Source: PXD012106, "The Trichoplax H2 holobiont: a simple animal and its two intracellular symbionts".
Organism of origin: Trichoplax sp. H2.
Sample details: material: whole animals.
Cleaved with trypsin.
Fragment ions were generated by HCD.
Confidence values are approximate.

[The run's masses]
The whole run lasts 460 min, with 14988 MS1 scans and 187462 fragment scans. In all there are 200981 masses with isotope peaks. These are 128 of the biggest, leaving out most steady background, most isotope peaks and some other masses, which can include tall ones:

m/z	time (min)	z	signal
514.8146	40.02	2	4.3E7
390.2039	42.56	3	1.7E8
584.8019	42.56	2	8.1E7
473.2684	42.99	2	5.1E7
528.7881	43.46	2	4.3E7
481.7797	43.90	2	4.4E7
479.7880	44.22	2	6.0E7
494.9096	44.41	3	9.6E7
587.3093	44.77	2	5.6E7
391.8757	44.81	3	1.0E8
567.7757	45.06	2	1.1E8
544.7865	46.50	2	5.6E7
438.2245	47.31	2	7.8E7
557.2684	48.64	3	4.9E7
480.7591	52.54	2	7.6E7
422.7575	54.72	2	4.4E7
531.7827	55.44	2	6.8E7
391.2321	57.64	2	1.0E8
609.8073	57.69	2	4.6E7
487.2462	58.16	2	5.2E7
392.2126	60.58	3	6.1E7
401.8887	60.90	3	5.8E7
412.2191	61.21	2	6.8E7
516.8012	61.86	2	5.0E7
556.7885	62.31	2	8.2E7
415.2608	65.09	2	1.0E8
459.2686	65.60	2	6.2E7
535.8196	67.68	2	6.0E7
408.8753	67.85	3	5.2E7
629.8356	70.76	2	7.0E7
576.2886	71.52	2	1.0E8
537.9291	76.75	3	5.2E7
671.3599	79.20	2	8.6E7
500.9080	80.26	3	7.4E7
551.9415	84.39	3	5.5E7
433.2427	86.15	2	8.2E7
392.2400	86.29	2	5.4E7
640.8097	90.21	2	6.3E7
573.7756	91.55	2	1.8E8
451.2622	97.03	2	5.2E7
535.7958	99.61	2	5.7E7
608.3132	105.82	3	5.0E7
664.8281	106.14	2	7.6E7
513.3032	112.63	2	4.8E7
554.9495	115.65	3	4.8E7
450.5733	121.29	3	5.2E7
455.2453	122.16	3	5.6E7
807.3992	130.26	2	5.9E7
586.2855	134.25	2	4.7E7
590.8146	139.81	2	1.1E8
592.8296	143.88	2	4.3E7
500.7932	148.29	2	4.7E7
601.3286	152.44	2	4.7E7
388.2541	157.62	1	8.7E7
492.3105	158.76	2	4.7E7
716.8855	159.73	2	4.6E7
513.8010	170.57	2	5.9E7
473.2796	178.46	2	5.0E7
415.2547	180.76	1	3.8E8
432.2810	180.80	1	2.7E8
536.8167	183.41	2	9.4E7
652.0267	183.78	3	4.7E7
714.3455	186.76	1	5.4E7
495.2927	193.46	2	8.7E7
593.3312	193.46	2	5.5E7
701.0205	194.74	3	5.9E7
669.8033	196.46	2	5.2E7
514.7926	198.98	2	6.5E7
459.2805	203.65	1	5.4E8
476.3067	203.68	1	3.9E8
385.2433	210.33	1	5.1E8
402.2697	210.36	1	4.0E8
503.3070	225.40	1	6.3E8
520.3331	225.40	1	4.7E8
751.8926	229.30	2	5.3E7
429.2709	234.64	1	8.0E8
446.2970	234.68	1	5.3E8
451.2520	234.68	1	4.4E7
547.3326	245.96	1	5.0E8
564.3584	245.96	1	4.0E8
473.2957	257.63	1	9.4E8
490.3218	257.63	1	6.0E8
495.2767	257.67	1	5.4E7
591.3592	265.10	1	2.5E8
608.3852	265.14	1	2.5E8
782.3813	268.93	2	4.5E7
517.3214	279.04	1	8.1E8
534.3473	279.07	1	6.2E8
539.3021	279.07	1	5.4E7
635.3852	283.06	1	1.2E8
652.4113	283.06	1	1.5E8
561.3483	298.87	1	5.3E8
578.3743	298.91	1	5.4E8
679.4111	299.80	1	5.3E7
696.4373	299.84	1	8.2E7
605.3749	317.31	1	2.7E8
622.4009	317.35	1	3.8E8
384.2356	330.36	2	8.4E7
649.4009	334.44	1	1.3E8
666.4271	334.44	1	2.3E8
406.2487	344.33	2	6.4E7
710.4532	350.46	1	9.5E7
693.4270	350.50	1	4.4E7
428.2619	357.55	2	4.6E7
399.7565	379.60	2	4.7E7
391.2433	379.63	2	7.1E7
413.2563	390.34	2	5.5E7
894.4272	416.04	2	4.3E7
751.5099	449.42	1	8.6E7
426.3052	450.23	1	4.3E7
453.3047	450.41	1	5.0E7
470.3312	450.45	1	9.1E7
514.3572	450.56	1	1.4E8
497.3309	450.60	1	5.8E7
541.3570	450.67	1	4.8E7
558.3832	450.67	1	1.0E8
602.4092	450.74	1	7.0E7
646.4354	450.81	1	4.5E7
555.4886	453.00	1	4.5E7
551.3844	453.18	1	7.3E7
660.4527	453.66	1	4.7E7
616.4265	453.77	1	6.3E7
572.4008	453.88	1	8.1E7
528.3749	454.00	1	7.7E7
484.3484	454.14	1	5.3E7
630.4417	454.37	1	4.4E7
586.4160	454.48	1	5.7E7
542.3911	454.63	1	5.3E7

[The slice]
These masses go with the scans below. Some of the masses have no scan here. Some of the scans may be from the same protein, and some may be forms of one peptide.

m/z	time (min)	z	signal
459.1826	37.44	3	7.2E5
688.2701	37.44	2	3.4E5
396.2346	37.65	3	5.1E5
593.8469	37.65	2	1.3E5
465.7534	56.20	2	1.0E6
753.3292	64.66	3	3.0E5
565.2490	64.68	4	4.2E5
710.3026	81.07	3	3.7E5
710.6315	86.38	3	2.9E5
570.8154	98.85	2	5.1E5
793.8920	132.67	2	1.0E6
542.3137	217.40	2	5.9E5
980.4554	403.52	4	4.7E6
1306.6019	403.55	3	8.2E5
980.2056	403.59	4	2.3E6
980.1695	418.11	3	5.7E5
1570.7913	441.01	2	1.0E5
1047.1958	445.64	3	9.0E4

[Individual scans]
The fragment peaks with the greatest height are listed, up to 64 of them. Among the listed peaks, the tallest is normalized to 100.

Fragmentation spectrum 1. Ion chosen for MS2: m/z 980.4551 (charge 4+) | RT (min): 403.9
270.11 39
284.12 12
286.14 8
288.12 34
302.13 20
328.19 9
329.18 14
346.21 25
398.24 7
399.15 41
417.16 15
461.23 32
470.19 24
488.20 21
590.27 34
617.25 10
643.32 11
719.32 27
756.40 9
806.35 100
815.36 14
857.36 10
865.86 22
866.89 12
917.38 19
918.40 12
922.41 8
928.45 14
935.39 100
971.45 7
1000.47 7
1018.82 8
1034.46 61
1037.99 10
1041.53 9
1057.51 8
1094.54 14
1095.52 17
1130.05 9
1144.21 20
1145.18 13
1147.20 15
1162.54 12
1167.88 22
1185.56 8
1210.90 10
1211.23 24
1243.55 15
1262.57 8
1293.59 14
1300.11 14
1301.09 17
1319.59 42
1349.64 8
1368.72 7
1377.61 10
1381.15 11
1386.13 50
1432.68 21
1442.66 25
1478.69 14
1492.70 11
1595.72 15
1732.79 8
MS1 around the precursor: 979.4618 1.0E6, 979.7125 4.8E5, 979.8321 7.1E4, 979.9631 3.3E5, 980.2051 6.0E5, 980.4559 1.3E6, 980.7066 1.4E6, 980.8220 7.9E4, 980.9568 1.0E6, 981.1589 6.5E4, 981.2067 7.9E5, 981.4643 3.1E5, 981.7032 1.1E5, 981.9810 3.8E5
Peak identities:
mz,ion
346.21,y3 +QAK
461.23,y4 +D
590.27,y5 +E
719.32,y6 +E
806.35,y7 +S
935.39,y8 +E
1034.46,y9 +V
1262.57,y11 +DI
1319.59,y12 +G
1432.68,y13 +I
1595.72,y14 +Y
1732.79,y15 +H
866.89,y15++
1037.99,y18++ +LTQ
1094.54,y19++ +L
1130.05,y20++ +A
1381.15,y25++
1018.82,y28+++ +VGH
1144.21,y31+++ +FND
1167.88,y32+++ +A
1210.90,y33+++ +E
288.12,b3 +DAT
417.16,b4 +E
488.20,b5 +A
865.86,b17++
922.41,b18++ +L
1243.55,b23++
1300.11,b24++ +I
1386.13,b26++ +GD
1442.66,b27++ +I
329.18,y3-NH3
917.38,y8-H2O
1185.56,y21-NH3++
270.11,b3-H2O
399.15,b4-H2O
470.19,b5-H2O
617.25,b6-H2O
857.36,b17-NH3++
1377.61,b26-NH3++
284.12,int(ATE-H2O)
286.14,int(IGD)
302.13,int(ATE)
1211.23,y33+++ 13C
Assignment: DATEAFNDVGHSTDAQALLTQHYIGDIVESEEDQAK via the M+1 peak
Probability correct: 0.99
Source protein: Cytochrome b5 (TRIADDRAFT_37088, B3RJI2, Trichoplax adhaerens)

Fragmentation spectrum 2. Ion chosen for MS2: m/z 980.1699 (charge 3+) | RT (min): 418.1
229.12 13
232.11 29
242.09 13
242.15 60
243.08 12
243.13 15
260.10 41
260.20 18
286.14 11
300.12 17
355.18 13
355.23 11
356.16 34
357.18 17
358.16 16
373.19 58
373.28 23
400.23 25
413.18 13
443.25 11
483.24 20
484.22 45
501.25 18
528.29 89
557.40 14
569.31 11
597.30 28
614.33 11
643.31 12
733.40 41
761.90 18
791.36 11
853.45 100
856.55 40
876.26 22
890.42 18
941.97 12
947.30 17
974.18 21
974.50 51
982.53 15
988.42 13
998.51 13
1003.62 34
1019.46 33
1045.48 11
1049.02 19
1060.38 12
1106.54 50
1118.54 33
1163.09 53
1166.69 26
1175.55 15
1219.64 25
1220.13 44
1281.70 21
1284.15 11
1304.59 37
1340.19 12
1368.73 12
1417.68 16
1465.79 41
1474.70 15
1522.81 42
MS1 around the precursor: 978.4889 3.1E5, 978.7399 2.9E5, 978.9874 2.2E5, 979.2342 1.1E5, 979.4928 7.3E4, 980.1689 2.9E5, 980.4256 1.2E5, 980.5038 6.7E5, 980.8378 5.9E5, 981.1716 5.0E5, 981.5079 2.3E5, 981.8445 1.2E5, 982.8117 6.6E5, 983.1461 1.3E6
Peak identities:
mz,ion
400.23,y3 +PQR
528.29,y4 +Q
643.31,y5 +D
853.45,y7 +PI
941.97,y15++
998.51,y16++ +L
1049.02,y17++ +T
1106.54,y18++ +D
1163.09,y19++ +L
1340.19,y22++ +LQI
260.10,b2 +QM
373.19,b3 +L
501.25,b4 +Q
614.33,b5 +I
242.09,b2-H2O
243.08,b2-NH3
355.18,b3-H2O
356.16,b3-NH3
483.24,b4-H2O
484.22,b4-NH3
597.30,b5-NH3
232.11,a2
974.50,precursor-NH3+++
229.12,int(LD)
242.15,int(LQ)
243.13,int(EI)
355.23,int(LQI)
357.18,int(LDQ)
443.25,int(ILDT)
Assignment: QMLQILDTLDQWTEEIKPIDQPQR
Probability correct: 0.99
Source protein: Serine/threonine-protein phosphatase 2A activator (TRIADDRAFT_53478, B3RPB8, Trichoplax adhaerens)

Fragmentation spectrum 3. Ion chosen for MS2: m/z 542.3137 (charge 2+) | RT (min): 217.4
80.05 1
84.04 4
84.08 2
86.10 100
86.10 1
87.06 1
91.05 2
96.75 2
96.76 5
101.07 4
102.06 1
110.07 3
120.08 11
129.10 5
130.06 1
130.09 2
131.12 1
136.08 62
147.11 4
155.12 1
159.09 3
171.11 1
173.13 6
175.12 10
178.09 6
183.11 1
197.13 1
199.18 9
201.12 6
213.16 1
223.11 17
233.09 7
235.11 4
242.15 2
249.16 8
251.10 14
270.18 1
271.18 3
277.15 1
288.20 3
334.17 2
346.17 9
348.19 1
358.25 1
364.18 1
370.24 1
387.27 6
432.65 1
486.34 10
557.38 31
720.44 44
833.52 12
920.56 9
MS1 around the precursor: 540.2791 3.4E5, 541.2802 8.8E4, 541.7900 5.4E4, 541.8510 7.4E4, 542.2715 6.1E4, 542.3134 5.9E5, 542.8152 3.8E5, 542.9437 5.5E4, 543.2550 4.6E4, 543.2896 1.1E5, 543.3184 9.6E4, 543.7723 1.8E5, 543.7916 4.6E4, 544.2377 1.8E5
Peak identities: -
Assignment: no reliable match

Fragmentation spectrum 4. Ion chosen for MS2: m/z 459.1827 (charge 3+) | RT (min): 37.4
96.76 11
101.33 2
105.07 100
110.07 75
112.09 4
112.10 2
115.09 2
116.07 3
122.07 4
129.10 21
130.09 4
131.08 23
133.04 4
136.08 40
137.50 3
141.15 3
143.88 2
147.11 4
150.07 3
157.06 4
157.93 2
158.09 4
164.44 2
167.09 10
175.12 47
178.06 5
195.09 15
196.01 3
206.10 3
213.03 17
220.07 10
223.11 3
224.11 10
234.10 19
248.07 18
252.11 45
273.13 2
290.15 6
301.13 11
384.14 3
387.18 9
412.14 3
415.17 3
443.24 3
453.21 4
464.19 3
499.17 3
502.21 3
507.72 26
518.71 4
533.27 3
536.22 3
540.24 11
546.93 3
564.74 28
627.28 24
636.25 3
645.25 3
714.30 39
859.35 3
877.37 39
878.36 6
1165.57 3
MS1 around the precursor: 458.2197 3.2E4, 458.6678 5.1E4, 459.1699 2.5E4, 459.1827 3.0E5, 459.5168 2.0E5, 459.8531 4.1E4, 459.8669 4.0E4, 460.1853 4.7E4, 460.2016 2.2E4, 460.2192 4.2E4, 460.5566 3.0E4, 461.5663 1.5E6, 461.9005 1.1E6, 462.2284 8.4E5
Peak identities:
mz,ion
175.12,y1 +R
290.15,y2 +D
453.21,y3 +Y
540.24,y4 +S
627.28,y5 +S
714.30,y6 +S
877.37,y7 +Y
507.72,y8++ +H
536.22,y9++ +G
564.74,y10++ +G
248.07,b2 +SC[+57.0215]
499.17,b5 +GGH
158.09,y1-NH3
859.35,y7-H2O
636.25,y11-NH3++
220.07,a2
167.09,int(GH-CO)
195.09,int(GH)
252.11,int(GGH)
273.13,int(HY-CO)
301.13,int(HY)
412.14,int(C[+57.0215]GGH)
415.17,int(GGHY)
110.07,immonium H
112.09,immonium R-NH3
133.04,immonium C(cam)
136.08,immonium Y
Assignment: SC[+57.0215]GGHYSSSYDR
Probability correct: 0.99
Source protein: Ion transport domain-containing protein (TRIADDRAFT_53145, B3RNF3, Trichoplax adhaerens)

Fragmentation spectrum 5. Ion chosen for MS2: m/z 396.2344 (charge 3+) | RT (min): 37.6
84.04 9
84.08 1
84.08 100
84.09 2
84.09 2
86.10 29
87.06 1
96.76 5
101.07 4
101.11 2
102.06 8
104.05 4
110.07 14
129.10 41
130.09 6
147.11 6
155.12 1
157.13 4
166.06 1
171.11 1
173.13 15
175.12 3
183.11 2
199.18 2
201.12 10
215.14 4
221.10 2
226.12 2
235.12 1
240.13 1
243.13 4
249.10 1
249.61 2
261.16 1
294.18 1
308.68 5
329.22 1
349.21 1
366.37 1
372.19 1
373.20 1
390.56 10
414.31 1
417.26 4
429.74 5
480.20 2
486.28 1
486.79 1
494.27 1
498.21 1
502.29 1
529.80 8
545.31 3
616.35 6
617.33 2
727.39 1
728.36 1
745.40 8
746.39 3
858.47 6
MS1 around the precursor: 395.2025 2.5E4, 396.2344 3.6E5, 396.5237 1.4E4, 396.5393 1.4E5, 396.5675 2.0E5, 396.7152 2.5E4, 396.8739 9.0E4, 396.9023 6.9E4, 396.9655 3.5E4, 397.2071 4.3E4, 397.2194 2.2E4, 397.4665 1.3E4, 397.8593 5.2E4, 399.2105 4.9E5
Peak identities:
mz,ion
147.11,y1 +K
417.26,y3 +NR
545.31,y4 +Q
616.35,y5 +A
308.68,y5++
745.40,y6 +E
373.20,y6++
858.47,y7 +I
429.74,y7++
486.28,y8++ +I
529.80,y9++ +S
329.22,b3 +KSI
129.10,y1-H2O
130.09,y1-NH3
727.39,y6-H2O
728.36,y6-NH3
101.11,a1
390.56,precursor-NH3+++
84.04,immonium E-H2O
84.08,immonium K-NH3
86.10,immonium L/I
87.06,immonium N
101.07,immonium Q
102.06,immonium E
Assignment: KSIIEAQNRK
Probability correct: 0.99
Source protein: Ion transport domain-containing protein (TRIADDRAFT_53145, B3RNF3, Trichoplax adhaerens)

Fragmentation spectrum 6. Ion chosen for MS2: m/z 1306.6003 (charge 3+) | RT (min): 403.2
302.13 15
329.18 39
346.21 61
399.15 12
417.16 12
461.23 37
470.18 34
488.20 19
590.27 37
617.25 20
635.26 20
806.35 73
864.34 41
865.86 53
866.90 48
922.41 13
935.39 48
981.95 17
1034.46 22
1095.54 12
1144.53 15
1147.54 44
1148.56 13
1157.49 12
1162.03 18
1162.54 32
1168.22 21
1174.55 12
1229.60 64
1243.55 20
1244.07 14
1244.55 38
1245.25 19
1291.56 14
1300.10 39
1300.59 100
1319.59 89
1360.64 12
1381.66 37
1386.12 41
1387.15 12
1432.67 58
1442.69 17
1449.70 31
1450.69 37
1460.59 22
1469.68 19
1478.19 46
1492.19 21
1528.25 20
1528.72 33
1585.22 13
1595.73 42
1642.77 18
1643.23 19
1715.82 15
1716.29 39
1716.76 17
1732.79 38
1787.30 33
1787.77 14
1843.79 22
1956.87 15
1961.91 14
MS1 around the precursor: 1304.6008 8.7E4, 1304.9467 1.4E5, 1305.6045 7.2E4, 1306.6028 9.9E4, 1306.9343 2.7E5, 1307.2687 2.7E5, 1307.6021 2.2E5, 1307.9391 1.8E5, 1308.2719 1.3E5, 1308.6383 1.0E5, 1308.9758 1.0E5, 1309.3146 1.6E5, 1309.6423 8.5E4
Peak identities:
mz,ion
346.21,y3 +QAK
461.23,y4 +D
590.27,y5 +E
806.35,y7 +SE
935.39,y8 +E
1034.46,y9 +V
1147.54,y10 +I
1319.59,y12 +GD
1432.67,y13 +I
1595.73,y14 +Y
1732.79,y15 +H
866.90,y15++
1961.91,y17 +TQ
1229.60,y22++
1449.70,y26++
1478.19,y27++ +G
1585.22,y29++ +DV
1715.82,y31++ +FN
417.16,b4
488.20,b5 +A
635.26,b6 +F
864.34,b8 +ND
1157.49,b11 +VGH
1460.59,b14 +STD
865.86,b17++ +AQA
1843.79,b18 +L
922.41,b18++
1956.87,b19 +L
1162.03,b22++ +TQH
1243.55,b23++ +Y
1300.10,b24++ +I
1386.12,b26++ +GD
1442.69,b27++ +I
1492.19,b28++ +V
329.18,y3-NH3
1244.55,y11-H2O
1469.68,y27-NH3++
399.15,b4-H2O
470.18,b5-H2O
617.25,b6-H2O
1291.56,b24-NH3++
1300.59,precursor-H2O+++
302.13,int(ATE)
Assignment: DATEAFNDVGHSTDAQALLTQHYIGDIVESEEDQAK
Probability correct: 0.99
Source protein: Cytochrome b5 (TRIADDRAFT_37088, B3RJI2, Trichoplax adhaerens)

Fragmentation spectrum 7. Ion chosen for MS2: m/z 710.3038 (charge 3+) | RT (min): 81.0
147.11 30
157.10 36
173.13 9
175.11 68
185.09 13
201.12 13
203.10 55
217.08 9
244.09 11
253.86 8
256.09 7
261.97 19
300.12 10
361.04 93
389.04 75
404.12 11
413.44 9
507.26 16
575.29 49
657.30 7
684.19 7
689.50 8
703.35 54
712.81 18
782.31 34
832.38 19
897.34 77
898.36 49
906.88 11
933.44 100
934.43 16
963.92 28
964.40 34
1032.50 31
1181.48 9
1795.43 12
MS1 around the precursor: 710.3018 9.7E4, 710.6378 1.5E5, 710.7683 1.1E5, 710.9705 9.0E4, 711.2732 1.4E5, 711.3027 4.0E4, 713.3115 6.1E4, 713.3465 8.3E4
Peak identities:
mz,ion
147.11,y1 +K
507.26,y4 +C[+57.0215]SI
782.31,y6 +C[+57.0215]D
897.34,y7 +D
1181.48,y10 +NGL
712.81,y12++ +KD
963.92,y16++
203.10,b2 +TT
185.09,b2-H2O
300.12,b3-H2O
175.11,a2
404.12,int(DQC[+57.0215])
Assignment: TTDQC[+57.0215]VKDNGLDC[+57.0215]DC[+57.0215]SIK
Probability correct: 0.90
Source protein: Ion transport domain-containing protein (TRIADDRAFT_53145, B3RNF3, Trichoplax adhaerens)

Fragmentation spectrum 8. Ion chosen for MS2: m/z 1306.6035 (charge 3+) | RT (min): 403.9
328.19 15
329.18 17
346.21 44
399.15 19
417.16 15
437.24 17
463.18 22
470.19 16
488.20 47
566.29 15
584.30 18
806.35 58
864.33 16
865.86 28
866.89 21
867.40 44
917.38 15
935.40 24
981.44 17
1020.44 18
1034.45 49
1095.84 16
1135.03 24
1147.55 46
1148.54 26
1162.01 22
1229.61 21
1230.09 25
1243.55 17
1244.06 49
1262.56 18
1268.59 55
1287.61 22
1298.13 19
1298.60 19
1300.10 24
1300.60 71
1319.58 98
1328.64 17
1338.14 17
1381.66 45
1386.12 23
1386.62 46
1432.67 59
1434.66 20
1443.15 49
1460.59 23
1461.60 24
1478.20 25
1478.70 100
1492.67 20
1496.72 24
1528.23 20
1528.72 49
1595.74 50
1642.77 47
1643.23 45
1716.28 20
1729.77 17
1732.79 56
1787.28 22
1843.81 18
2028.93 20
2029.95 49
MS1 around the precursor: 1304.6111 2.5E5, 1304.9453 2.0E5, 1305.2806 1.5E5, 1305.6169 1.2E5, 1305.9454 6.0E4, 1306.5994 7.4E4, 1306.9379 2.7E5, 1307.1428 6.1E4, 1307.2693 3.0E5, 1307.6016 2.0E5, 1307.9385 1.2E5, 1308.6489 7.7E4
Same precursor as scan 6. The peaks in common include scan 6's y10, y12, y13, y14, y15, y15++, y22++ and y27++.
Peak identities:
mz,ion
346.21,y3 +QAK
806.35,y7
935.40,y8 +E
1034.45,y9 +V
1147.55,y10 +I
1262.56,y11 +D
1319.58,y12 +G
1432.67,y13 +I
1595.74,y14 +Y
1732.79,y15 +H
866.89,y15++
981.44,y17++ +TQ
1229.61,y22++
1478.20,y27++
417.16,b4
488.20,b5 +A
864.33,b8 +FND
1020.44,b10 +VG
1460.59,b14
865.86,b17++ +AQA
1843.81,b18 +L
1162.01,b22++
1243.55,b23++ +Y
1300.10,b24++ +I
1386.12,b26++ +GD
329.18,y3-NH3
917.38,y8-H2O
1328.64,y24-H2O++
399.15,b4-H2O
470.19,b5-H2O
1300.60,precursor-H2O+++
1244.06,b23++ 13C
1386.62,b26++ 13C
1461.60,b14 13C
Assignment: DATEAFNDVGHSTDAQALLTQHYIGDIVESEEDQAK
Probability correct: 0.99
Source protein: Cytochrome b5 (TRIADDRAFT_37088, B3RJI2, Trichoplax adhaerens)

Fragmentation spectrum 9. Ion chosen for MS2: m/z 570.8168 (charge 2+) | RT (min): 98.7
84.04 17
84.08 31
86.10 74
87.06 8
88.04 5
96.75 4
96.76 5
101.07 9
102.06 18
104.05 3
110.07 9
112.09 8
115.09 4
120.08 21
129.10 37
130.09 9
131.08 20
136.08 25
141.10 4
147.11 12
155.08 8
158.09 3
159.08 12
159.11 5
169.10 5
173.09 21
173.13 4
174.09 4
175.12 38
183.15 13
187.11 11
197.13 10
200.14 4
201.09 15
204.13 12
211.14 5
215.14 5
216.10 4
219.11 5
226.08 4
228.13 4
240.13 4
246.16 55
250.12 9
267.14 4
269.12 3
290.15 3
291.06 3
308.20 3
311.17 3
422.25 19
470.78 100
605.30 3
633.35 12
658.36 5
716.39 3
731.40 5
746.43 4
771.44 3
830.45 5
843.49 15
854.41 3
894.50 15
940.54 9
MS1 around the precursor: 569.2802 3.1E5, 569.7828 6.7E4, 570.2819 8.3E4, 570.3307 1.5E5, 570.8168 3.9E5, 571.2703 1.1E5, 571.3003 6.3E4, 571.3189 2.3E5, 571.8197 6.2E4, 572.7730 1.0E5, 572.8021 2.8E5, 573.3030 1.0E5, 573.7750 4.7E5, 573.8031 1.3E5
Peak identities:
mz,ion
147.11,y1 +K
633.35,y6
746.43,y7 +I
843.49,y8 +P
422.25,y8++
940.54,y9 +P
470.78,y9++
201.09,b2 +AE
129.10,y1-H2O
130.09,y1-NH3
173.09,a2
308.20,int(PPI)
84.04,immonium E-H2O
84.08,immonium K-NH3
86.10,immonium L/I
87.06,immonium N
102.06,immonium E
Assignment: AEPPILASNTK
Probability correct: 0.99
Source protein: Protein kinase domain-containing protein (TRIADDRAFT_28410, B3S316, Trichoplax adhaerens)

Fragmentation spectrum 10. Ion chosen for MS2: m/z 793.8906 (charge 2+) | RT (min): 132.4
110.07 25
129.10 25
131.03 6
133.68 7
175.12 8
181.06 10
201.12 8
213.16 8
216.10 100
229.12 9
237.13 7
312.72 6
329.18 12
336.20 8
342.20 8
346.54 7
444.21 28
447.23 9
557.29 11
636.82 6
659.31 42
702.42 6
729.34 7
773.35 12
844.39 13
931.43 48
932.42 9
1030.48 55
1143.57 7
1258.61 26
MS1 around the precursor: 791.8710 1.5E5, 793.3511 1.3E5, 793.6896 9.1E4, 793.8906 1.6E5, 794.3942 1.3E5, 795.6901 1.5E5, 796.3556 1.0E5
Peak identities:
mz,ion
175.12,y1 +R
447.23,y4 +NAS
659.31,y6 +PD
773.35,y7 +N
844.39,y8 +A
931.43,y9 +S
1030.48,y10 +V
1143.57,y11 +I
1258.61,y12 +D
216.10,b2 +SQ
329.18,b3 +I
444.21,b4 +D
557.29,b5 +I
201.12,int(ID-CO)
213.16,int(IV)
229.12,int(ID)
342.20,int(IDI)
Assignment: SQIDIVSANPDNASR
Probability correct: 0.99
Source protein: Ion transport domain-containing protein (TRIADDRAFT_53145, B3RNF3, Trichoplax adhaerens)

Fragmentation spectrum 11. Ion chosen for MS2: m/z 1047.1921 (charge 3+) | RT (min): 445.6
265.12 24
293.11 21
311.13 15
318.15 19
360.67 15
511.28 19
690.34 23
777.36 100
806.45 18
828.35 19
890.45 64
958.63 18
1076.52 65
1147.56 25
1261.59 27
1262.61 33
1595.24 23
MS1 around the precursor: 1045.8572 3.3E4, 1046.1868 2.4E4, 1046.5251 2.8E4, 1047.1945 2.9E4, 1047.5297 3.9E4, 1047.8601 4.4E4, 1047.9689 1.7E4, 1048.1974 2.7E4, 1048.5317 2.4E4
Peak identities:
mz,ion
690.34,y6
777.36,y7 +S
890.45,y8 +L
1076.52,y9 +W
1147.56,y10 +A
511.28,b5-H2O
265.12,int(YE-CO)
293.11,int(YE)
Assignment: SLNTLDIFLIVYEEDLNAWLSEEDGLK
Probability correct: 0.60
Runners-up: another sequence or form 0.40
Source protein: Ion transport domain-containing protein (TRIADDRAFT_53145, B3RNF3, Trichoplax adhaerens), if the peptide is right

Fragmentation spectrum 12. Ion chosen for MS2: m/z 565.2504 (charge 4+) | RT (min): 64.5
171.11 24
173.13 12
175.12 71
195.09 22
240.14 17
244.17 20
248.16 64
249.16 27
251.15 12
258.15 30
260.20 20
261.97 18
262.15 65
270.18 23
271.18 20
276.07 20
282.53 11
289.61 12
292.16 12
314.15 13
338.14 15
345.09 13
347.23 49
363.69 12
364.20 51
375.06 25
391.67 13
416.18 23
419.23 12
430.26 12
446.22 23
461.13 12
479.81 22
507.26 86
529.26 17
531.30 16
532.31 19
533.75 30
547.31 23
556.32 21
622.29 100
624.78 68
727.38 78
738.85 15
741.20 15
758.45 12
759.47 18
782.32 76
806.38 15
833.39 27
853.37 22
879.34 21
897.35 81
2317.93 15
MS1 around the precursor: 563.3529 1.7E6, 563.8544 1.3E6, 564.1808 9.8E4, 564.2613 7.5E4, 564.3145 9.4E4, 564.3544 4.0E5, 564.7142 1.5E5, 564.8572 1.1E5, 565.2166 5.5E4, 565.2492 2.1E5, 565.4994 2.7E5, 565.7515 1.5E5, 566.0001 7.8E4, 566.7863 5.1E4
Relative to scan 7, the neutral mass is about 129.08 Da heavier. The peaks in common include that scan's y4, y6 and y7.
Peak identities:
mz,ion
260.20,y2 +IK
347.23,y3 +S
507.26,y4 +C[+57.0215]
622.29,y5 +D
782.32,y6 +C[+57.0215]
391.67,y6++
897.35,y7 +D
446.22,b4
833.39,b7 +QC[+57.0215]V
624.78,b11++
879.34,y7-H2O
416.18,int(KDN[+0.9840]G)
Assignment: KTTDQC[+57.0215]VKDN[+0.9840]GLDC[+57.0215]DC[+57.0215]SIK
Probability correct: 0.90
Source protein: Ion transport domain-containing protein (TRIADDRAFT_53145, B3RNF3, Trichoplax adhaerens)

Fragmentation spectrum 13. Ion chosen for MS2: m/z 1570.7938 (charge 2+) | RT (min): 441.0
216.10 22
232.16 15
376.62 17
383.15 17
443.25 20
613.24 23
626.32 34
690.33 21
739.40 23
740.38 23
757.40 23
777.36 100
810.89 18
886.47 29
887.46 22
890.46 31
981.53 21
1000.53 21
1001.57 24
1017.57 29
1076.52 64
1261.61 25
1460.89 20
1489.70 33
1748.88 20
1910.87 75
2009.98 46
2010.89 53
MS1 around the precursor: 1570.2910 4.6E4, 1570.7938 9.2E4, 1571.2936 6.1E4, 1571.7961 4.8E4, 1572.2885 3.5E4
Peak identities:
mz,ion
690.33,y6
777.36,y7 +S
890.46,y8 +L
1076.52,y9 +W
1261.61,y11 +NA
1489.70,y13 +DL
1910.87,y16 +YEE
757.40,b7
1017.57,b9 +FL
626.32,b6-H2O
739.40,b7-H2O
740.38,b7-NH3
886.47,b8-H2O
887.46,b8-NH3
1000.53,b9-NH3
1748.88,b15-NH3
216.10,int(NT)
443.25,int(TLDI)
Assignment: SLNTLDIFLIVYEEDLNAWLSEEDGLK via the M+1 peak
Probability correct: 0.90
Source protein: Ion transport domain-containing protein (TRIADDRAFT_53145, B3RNF3, Trichoplax adhaerens)

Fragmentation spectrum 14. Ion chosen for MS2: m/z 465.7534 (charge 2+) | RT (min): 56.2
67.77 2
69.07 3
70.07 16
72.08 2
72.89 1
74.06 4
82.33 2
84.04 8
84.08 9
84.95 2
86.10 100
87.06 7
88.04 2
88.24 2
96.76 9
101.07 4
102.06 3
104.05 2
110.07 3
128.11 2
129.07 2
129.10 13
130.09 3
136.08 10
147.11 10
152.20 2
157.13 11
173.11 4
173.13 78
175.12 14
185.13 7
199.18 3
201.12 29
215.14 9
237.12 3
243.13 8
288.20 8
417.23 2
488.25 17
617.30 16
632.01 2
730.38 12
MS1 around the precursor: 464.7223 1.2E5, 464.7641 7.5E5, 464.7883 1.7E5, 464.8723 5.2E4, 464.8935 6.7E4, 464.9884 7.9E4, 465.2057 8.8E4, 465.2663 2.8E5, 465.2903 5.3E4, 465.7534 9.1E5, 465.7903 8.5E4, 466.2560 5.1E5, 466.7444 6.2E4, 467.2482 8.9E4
Peak identities:
mz,ion
175.12,y1 +R
488.25,y4 +AQN
617.30,y5 +E
730.38,y6 +I
201.12,b2 +SI
173.13,a2
215.14,int(IE-CO)
243.13,int(IE)
84.04,immonium E-H2O
86.10,immonium L/I
87.06,immonium N
101.07,immonium Q
102.06,immonium E
Assignment: SIIEAQNR
Probability correct: 0.95
Source protein: Ion transport domain-containing protein (TRIADDRAFT_53145, B3RNF3, Trichoplax adhaerens)

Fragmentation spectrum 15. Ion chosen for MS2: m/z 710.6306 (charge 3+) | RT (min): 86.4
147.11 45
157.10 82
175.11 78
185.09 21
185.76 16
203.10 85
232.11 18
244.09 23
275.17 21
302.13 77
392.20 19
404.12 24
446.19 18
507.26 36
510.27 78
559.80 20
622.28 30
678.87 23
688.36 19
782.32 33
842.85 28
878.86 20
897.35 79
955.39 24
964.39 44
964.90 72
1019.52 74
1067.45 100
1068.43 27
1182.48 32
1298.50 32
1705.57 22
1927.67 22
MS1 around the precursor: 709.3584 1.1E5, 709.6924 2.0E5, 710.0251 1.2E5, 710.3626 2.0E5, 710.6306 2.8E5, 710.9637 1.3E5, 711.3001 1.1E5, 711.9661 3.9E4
Relative to scan 7, the neutral mass is about 0.98 Da heavier. Shared peaks include that scan's b2, y1, y4, y6 and y7. Moved by the same mass, divided by the ion's charge: that scan's y10 to 1182.48, y16++ to 964.39.
Peak identities:
mz,ion
147.11,y1 +K
507.26,y4 +C[+57.0215]SI
622.28,y5 +D
782.32,y6 +C[+57.0215]
897.35,y7 +D
1067.45,y9 +GL
1182.48,y10 +N[+0.9840]
842.85,y14++
964.39,y16++ +DQ
203.10,b2 +TT
446.19,b4 +DQ
955.39,y16-H2O++
185.09,b2-H2O
175.11,a2
244.09,int(DQ)
404.12,int(DQC[+57.0215])
964.90,y16++ 13C
Assignment: TTDQC[+57.0215]VKDN[+0.9840]GLDC[+57.0215]DC[+57.0215]SIK
Probability correct: 0.95
Source protein: Ion transport domain-containing protein (TRIADDRAFT_53145, B3RNF3, Trichoplax adhaerens)

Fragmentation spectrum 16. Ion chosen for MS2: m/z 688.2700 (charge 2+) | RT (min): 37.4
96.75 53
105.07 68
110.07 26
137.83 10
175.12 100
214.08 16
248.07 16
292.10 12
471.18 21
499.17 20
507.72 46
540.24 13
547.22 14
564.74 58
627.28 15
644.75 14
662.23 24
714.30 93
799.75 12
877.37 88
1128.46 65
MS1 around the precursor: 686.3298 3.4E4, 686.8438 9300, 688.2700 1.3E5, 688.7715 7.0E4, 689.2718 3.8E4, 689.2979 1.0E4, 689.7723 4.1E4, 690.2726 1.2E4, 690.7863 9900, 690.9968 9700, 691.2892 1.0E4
Same neutral mass as scan 4, in a different charge state and at about the same time. The peaks in common include scan 4's b5, y1, y4, y5, y6, y7, y8++ and y10++.
Peak identities:
mz,ion
175.12,y1 +R
540.24,y4 +SYD
627.28,y5 +S
714.30,y6 +S
877.37,y7 +Y
507.72,y8++ +H
1128.46,y10 +GG
564.74,y10++
644.75,y11++ +C[+57.0215]
248.07,b2 +SC[+57.0215]
499.17,b5 +GGH
662.23,b6 +Y
471.18,a5
110.07,immonium H
Assignment: SC[+57.0215]GGHYSSSYDR
Probability correct: 0.99
Source protein: Ion transport domain-containing protein (TRIADDRAFT_53145, B3RNF3, Trichoplax adhaerens)

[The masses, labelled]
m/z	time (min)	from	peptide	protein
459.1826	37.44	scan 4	SC[+57.0215]GGHYSSSYDR	Ion transport domain-containing protein (B3RNF3)
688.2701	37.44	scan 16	SC[+57.0215]GGHYSSSYDR	Ion transport domain-containing protein (B3RNF3)
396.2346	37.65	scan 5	KSIIEAQNRK	Ion transport domain-containing protein (B3RNF3)
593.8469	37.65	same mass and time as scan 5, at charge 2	KSIIEAQNRK	Ion transport domain-containing protein (B3RNF3)
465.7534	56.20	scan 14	SIIEAQNR	Ion transport domain-containing protein (B3RNF3)
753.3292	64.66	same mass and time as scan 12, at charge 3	KTTDQC[+57.0215]VKDN[+0.9840]GLDC[+57.0215]DC[+57.0215]SIK	Ion transport domain-containing protein (B3RNF3)
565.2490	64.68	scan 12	KTTDQC[+57.0215]VKDN[+0.9840]GLDC[+57.0215]DC[+57.0215]SIK	Ion transport domain-containing protein (B3RNF3)
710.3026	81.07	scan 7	TTDQC[+57.0215]VKDNGLDC[+57.0215]DC[+57.0215]SIK	Ion transport domain-containing protein (B3RNF3)
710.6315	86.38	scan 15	TTDQC[+57.0215]VKDN[+0.9840]GLDC[+57.0215]DC[+57.0215]SIK	Ion transport domain-containing protein (B3RNF3)
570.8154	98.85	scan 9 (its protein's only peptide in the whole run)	AEPPILASNTK	Protein kinase domain-containing protein (B3S316) (rests on one peptide)
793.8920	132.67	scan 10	SQIDIVSANPDNASR	Ion transport domain-containing protein (B3RNF3)
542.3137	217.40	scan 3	unlabelled	-
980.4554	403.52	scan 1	DATEAFNDVGHSTDAQALLTQHYIGDIVESEEDQAK via the M+1 peak	Cytochrome b5 (B3RJI2)
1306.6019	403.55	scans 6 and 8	DATEAFNDVGHSTDAQALLTQHYIGDIVESEEDQAK	Cytochrome b5 (B3RJI2)
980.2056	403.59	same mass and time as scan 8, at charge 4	DATEAFNDVGHSTDAQALLTQHYIGDIVESEEDQAK	Cytochrome b5 (B3RJI2)
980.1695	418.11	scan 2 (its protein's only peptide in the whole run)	QMLQILDTLDQWTEEIKPIDQPQR	Serine/threonine-protein phosphatase 2A activator (B3RPB8) (rests on one peptide)
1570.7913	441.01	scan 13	SLNTLDIFLIVYEEDLNAWLSEEDGLK via the M+1 peak	Ion transport domain-containing protein (B3RNF3)
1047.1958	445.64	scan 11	SLNTLDIFLIVYEEDLNAWLSEEDGLK (uncertain)	Ion transport domain-containing protein (B3RNF3), if the peptide is right

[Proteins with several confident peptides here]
- Scans 4, 5, 7, 10, 12, 13, 14, 15 and 16: 7 peptides of Ion transport domain-containing protein (TRIADDRAFT_53145, B3RNF3, Trichoplax adhaerens). These scans cover residues 468-498, 566-575, 599-625 and 704-718 of its 743 residues. Scan 11 may belong here too.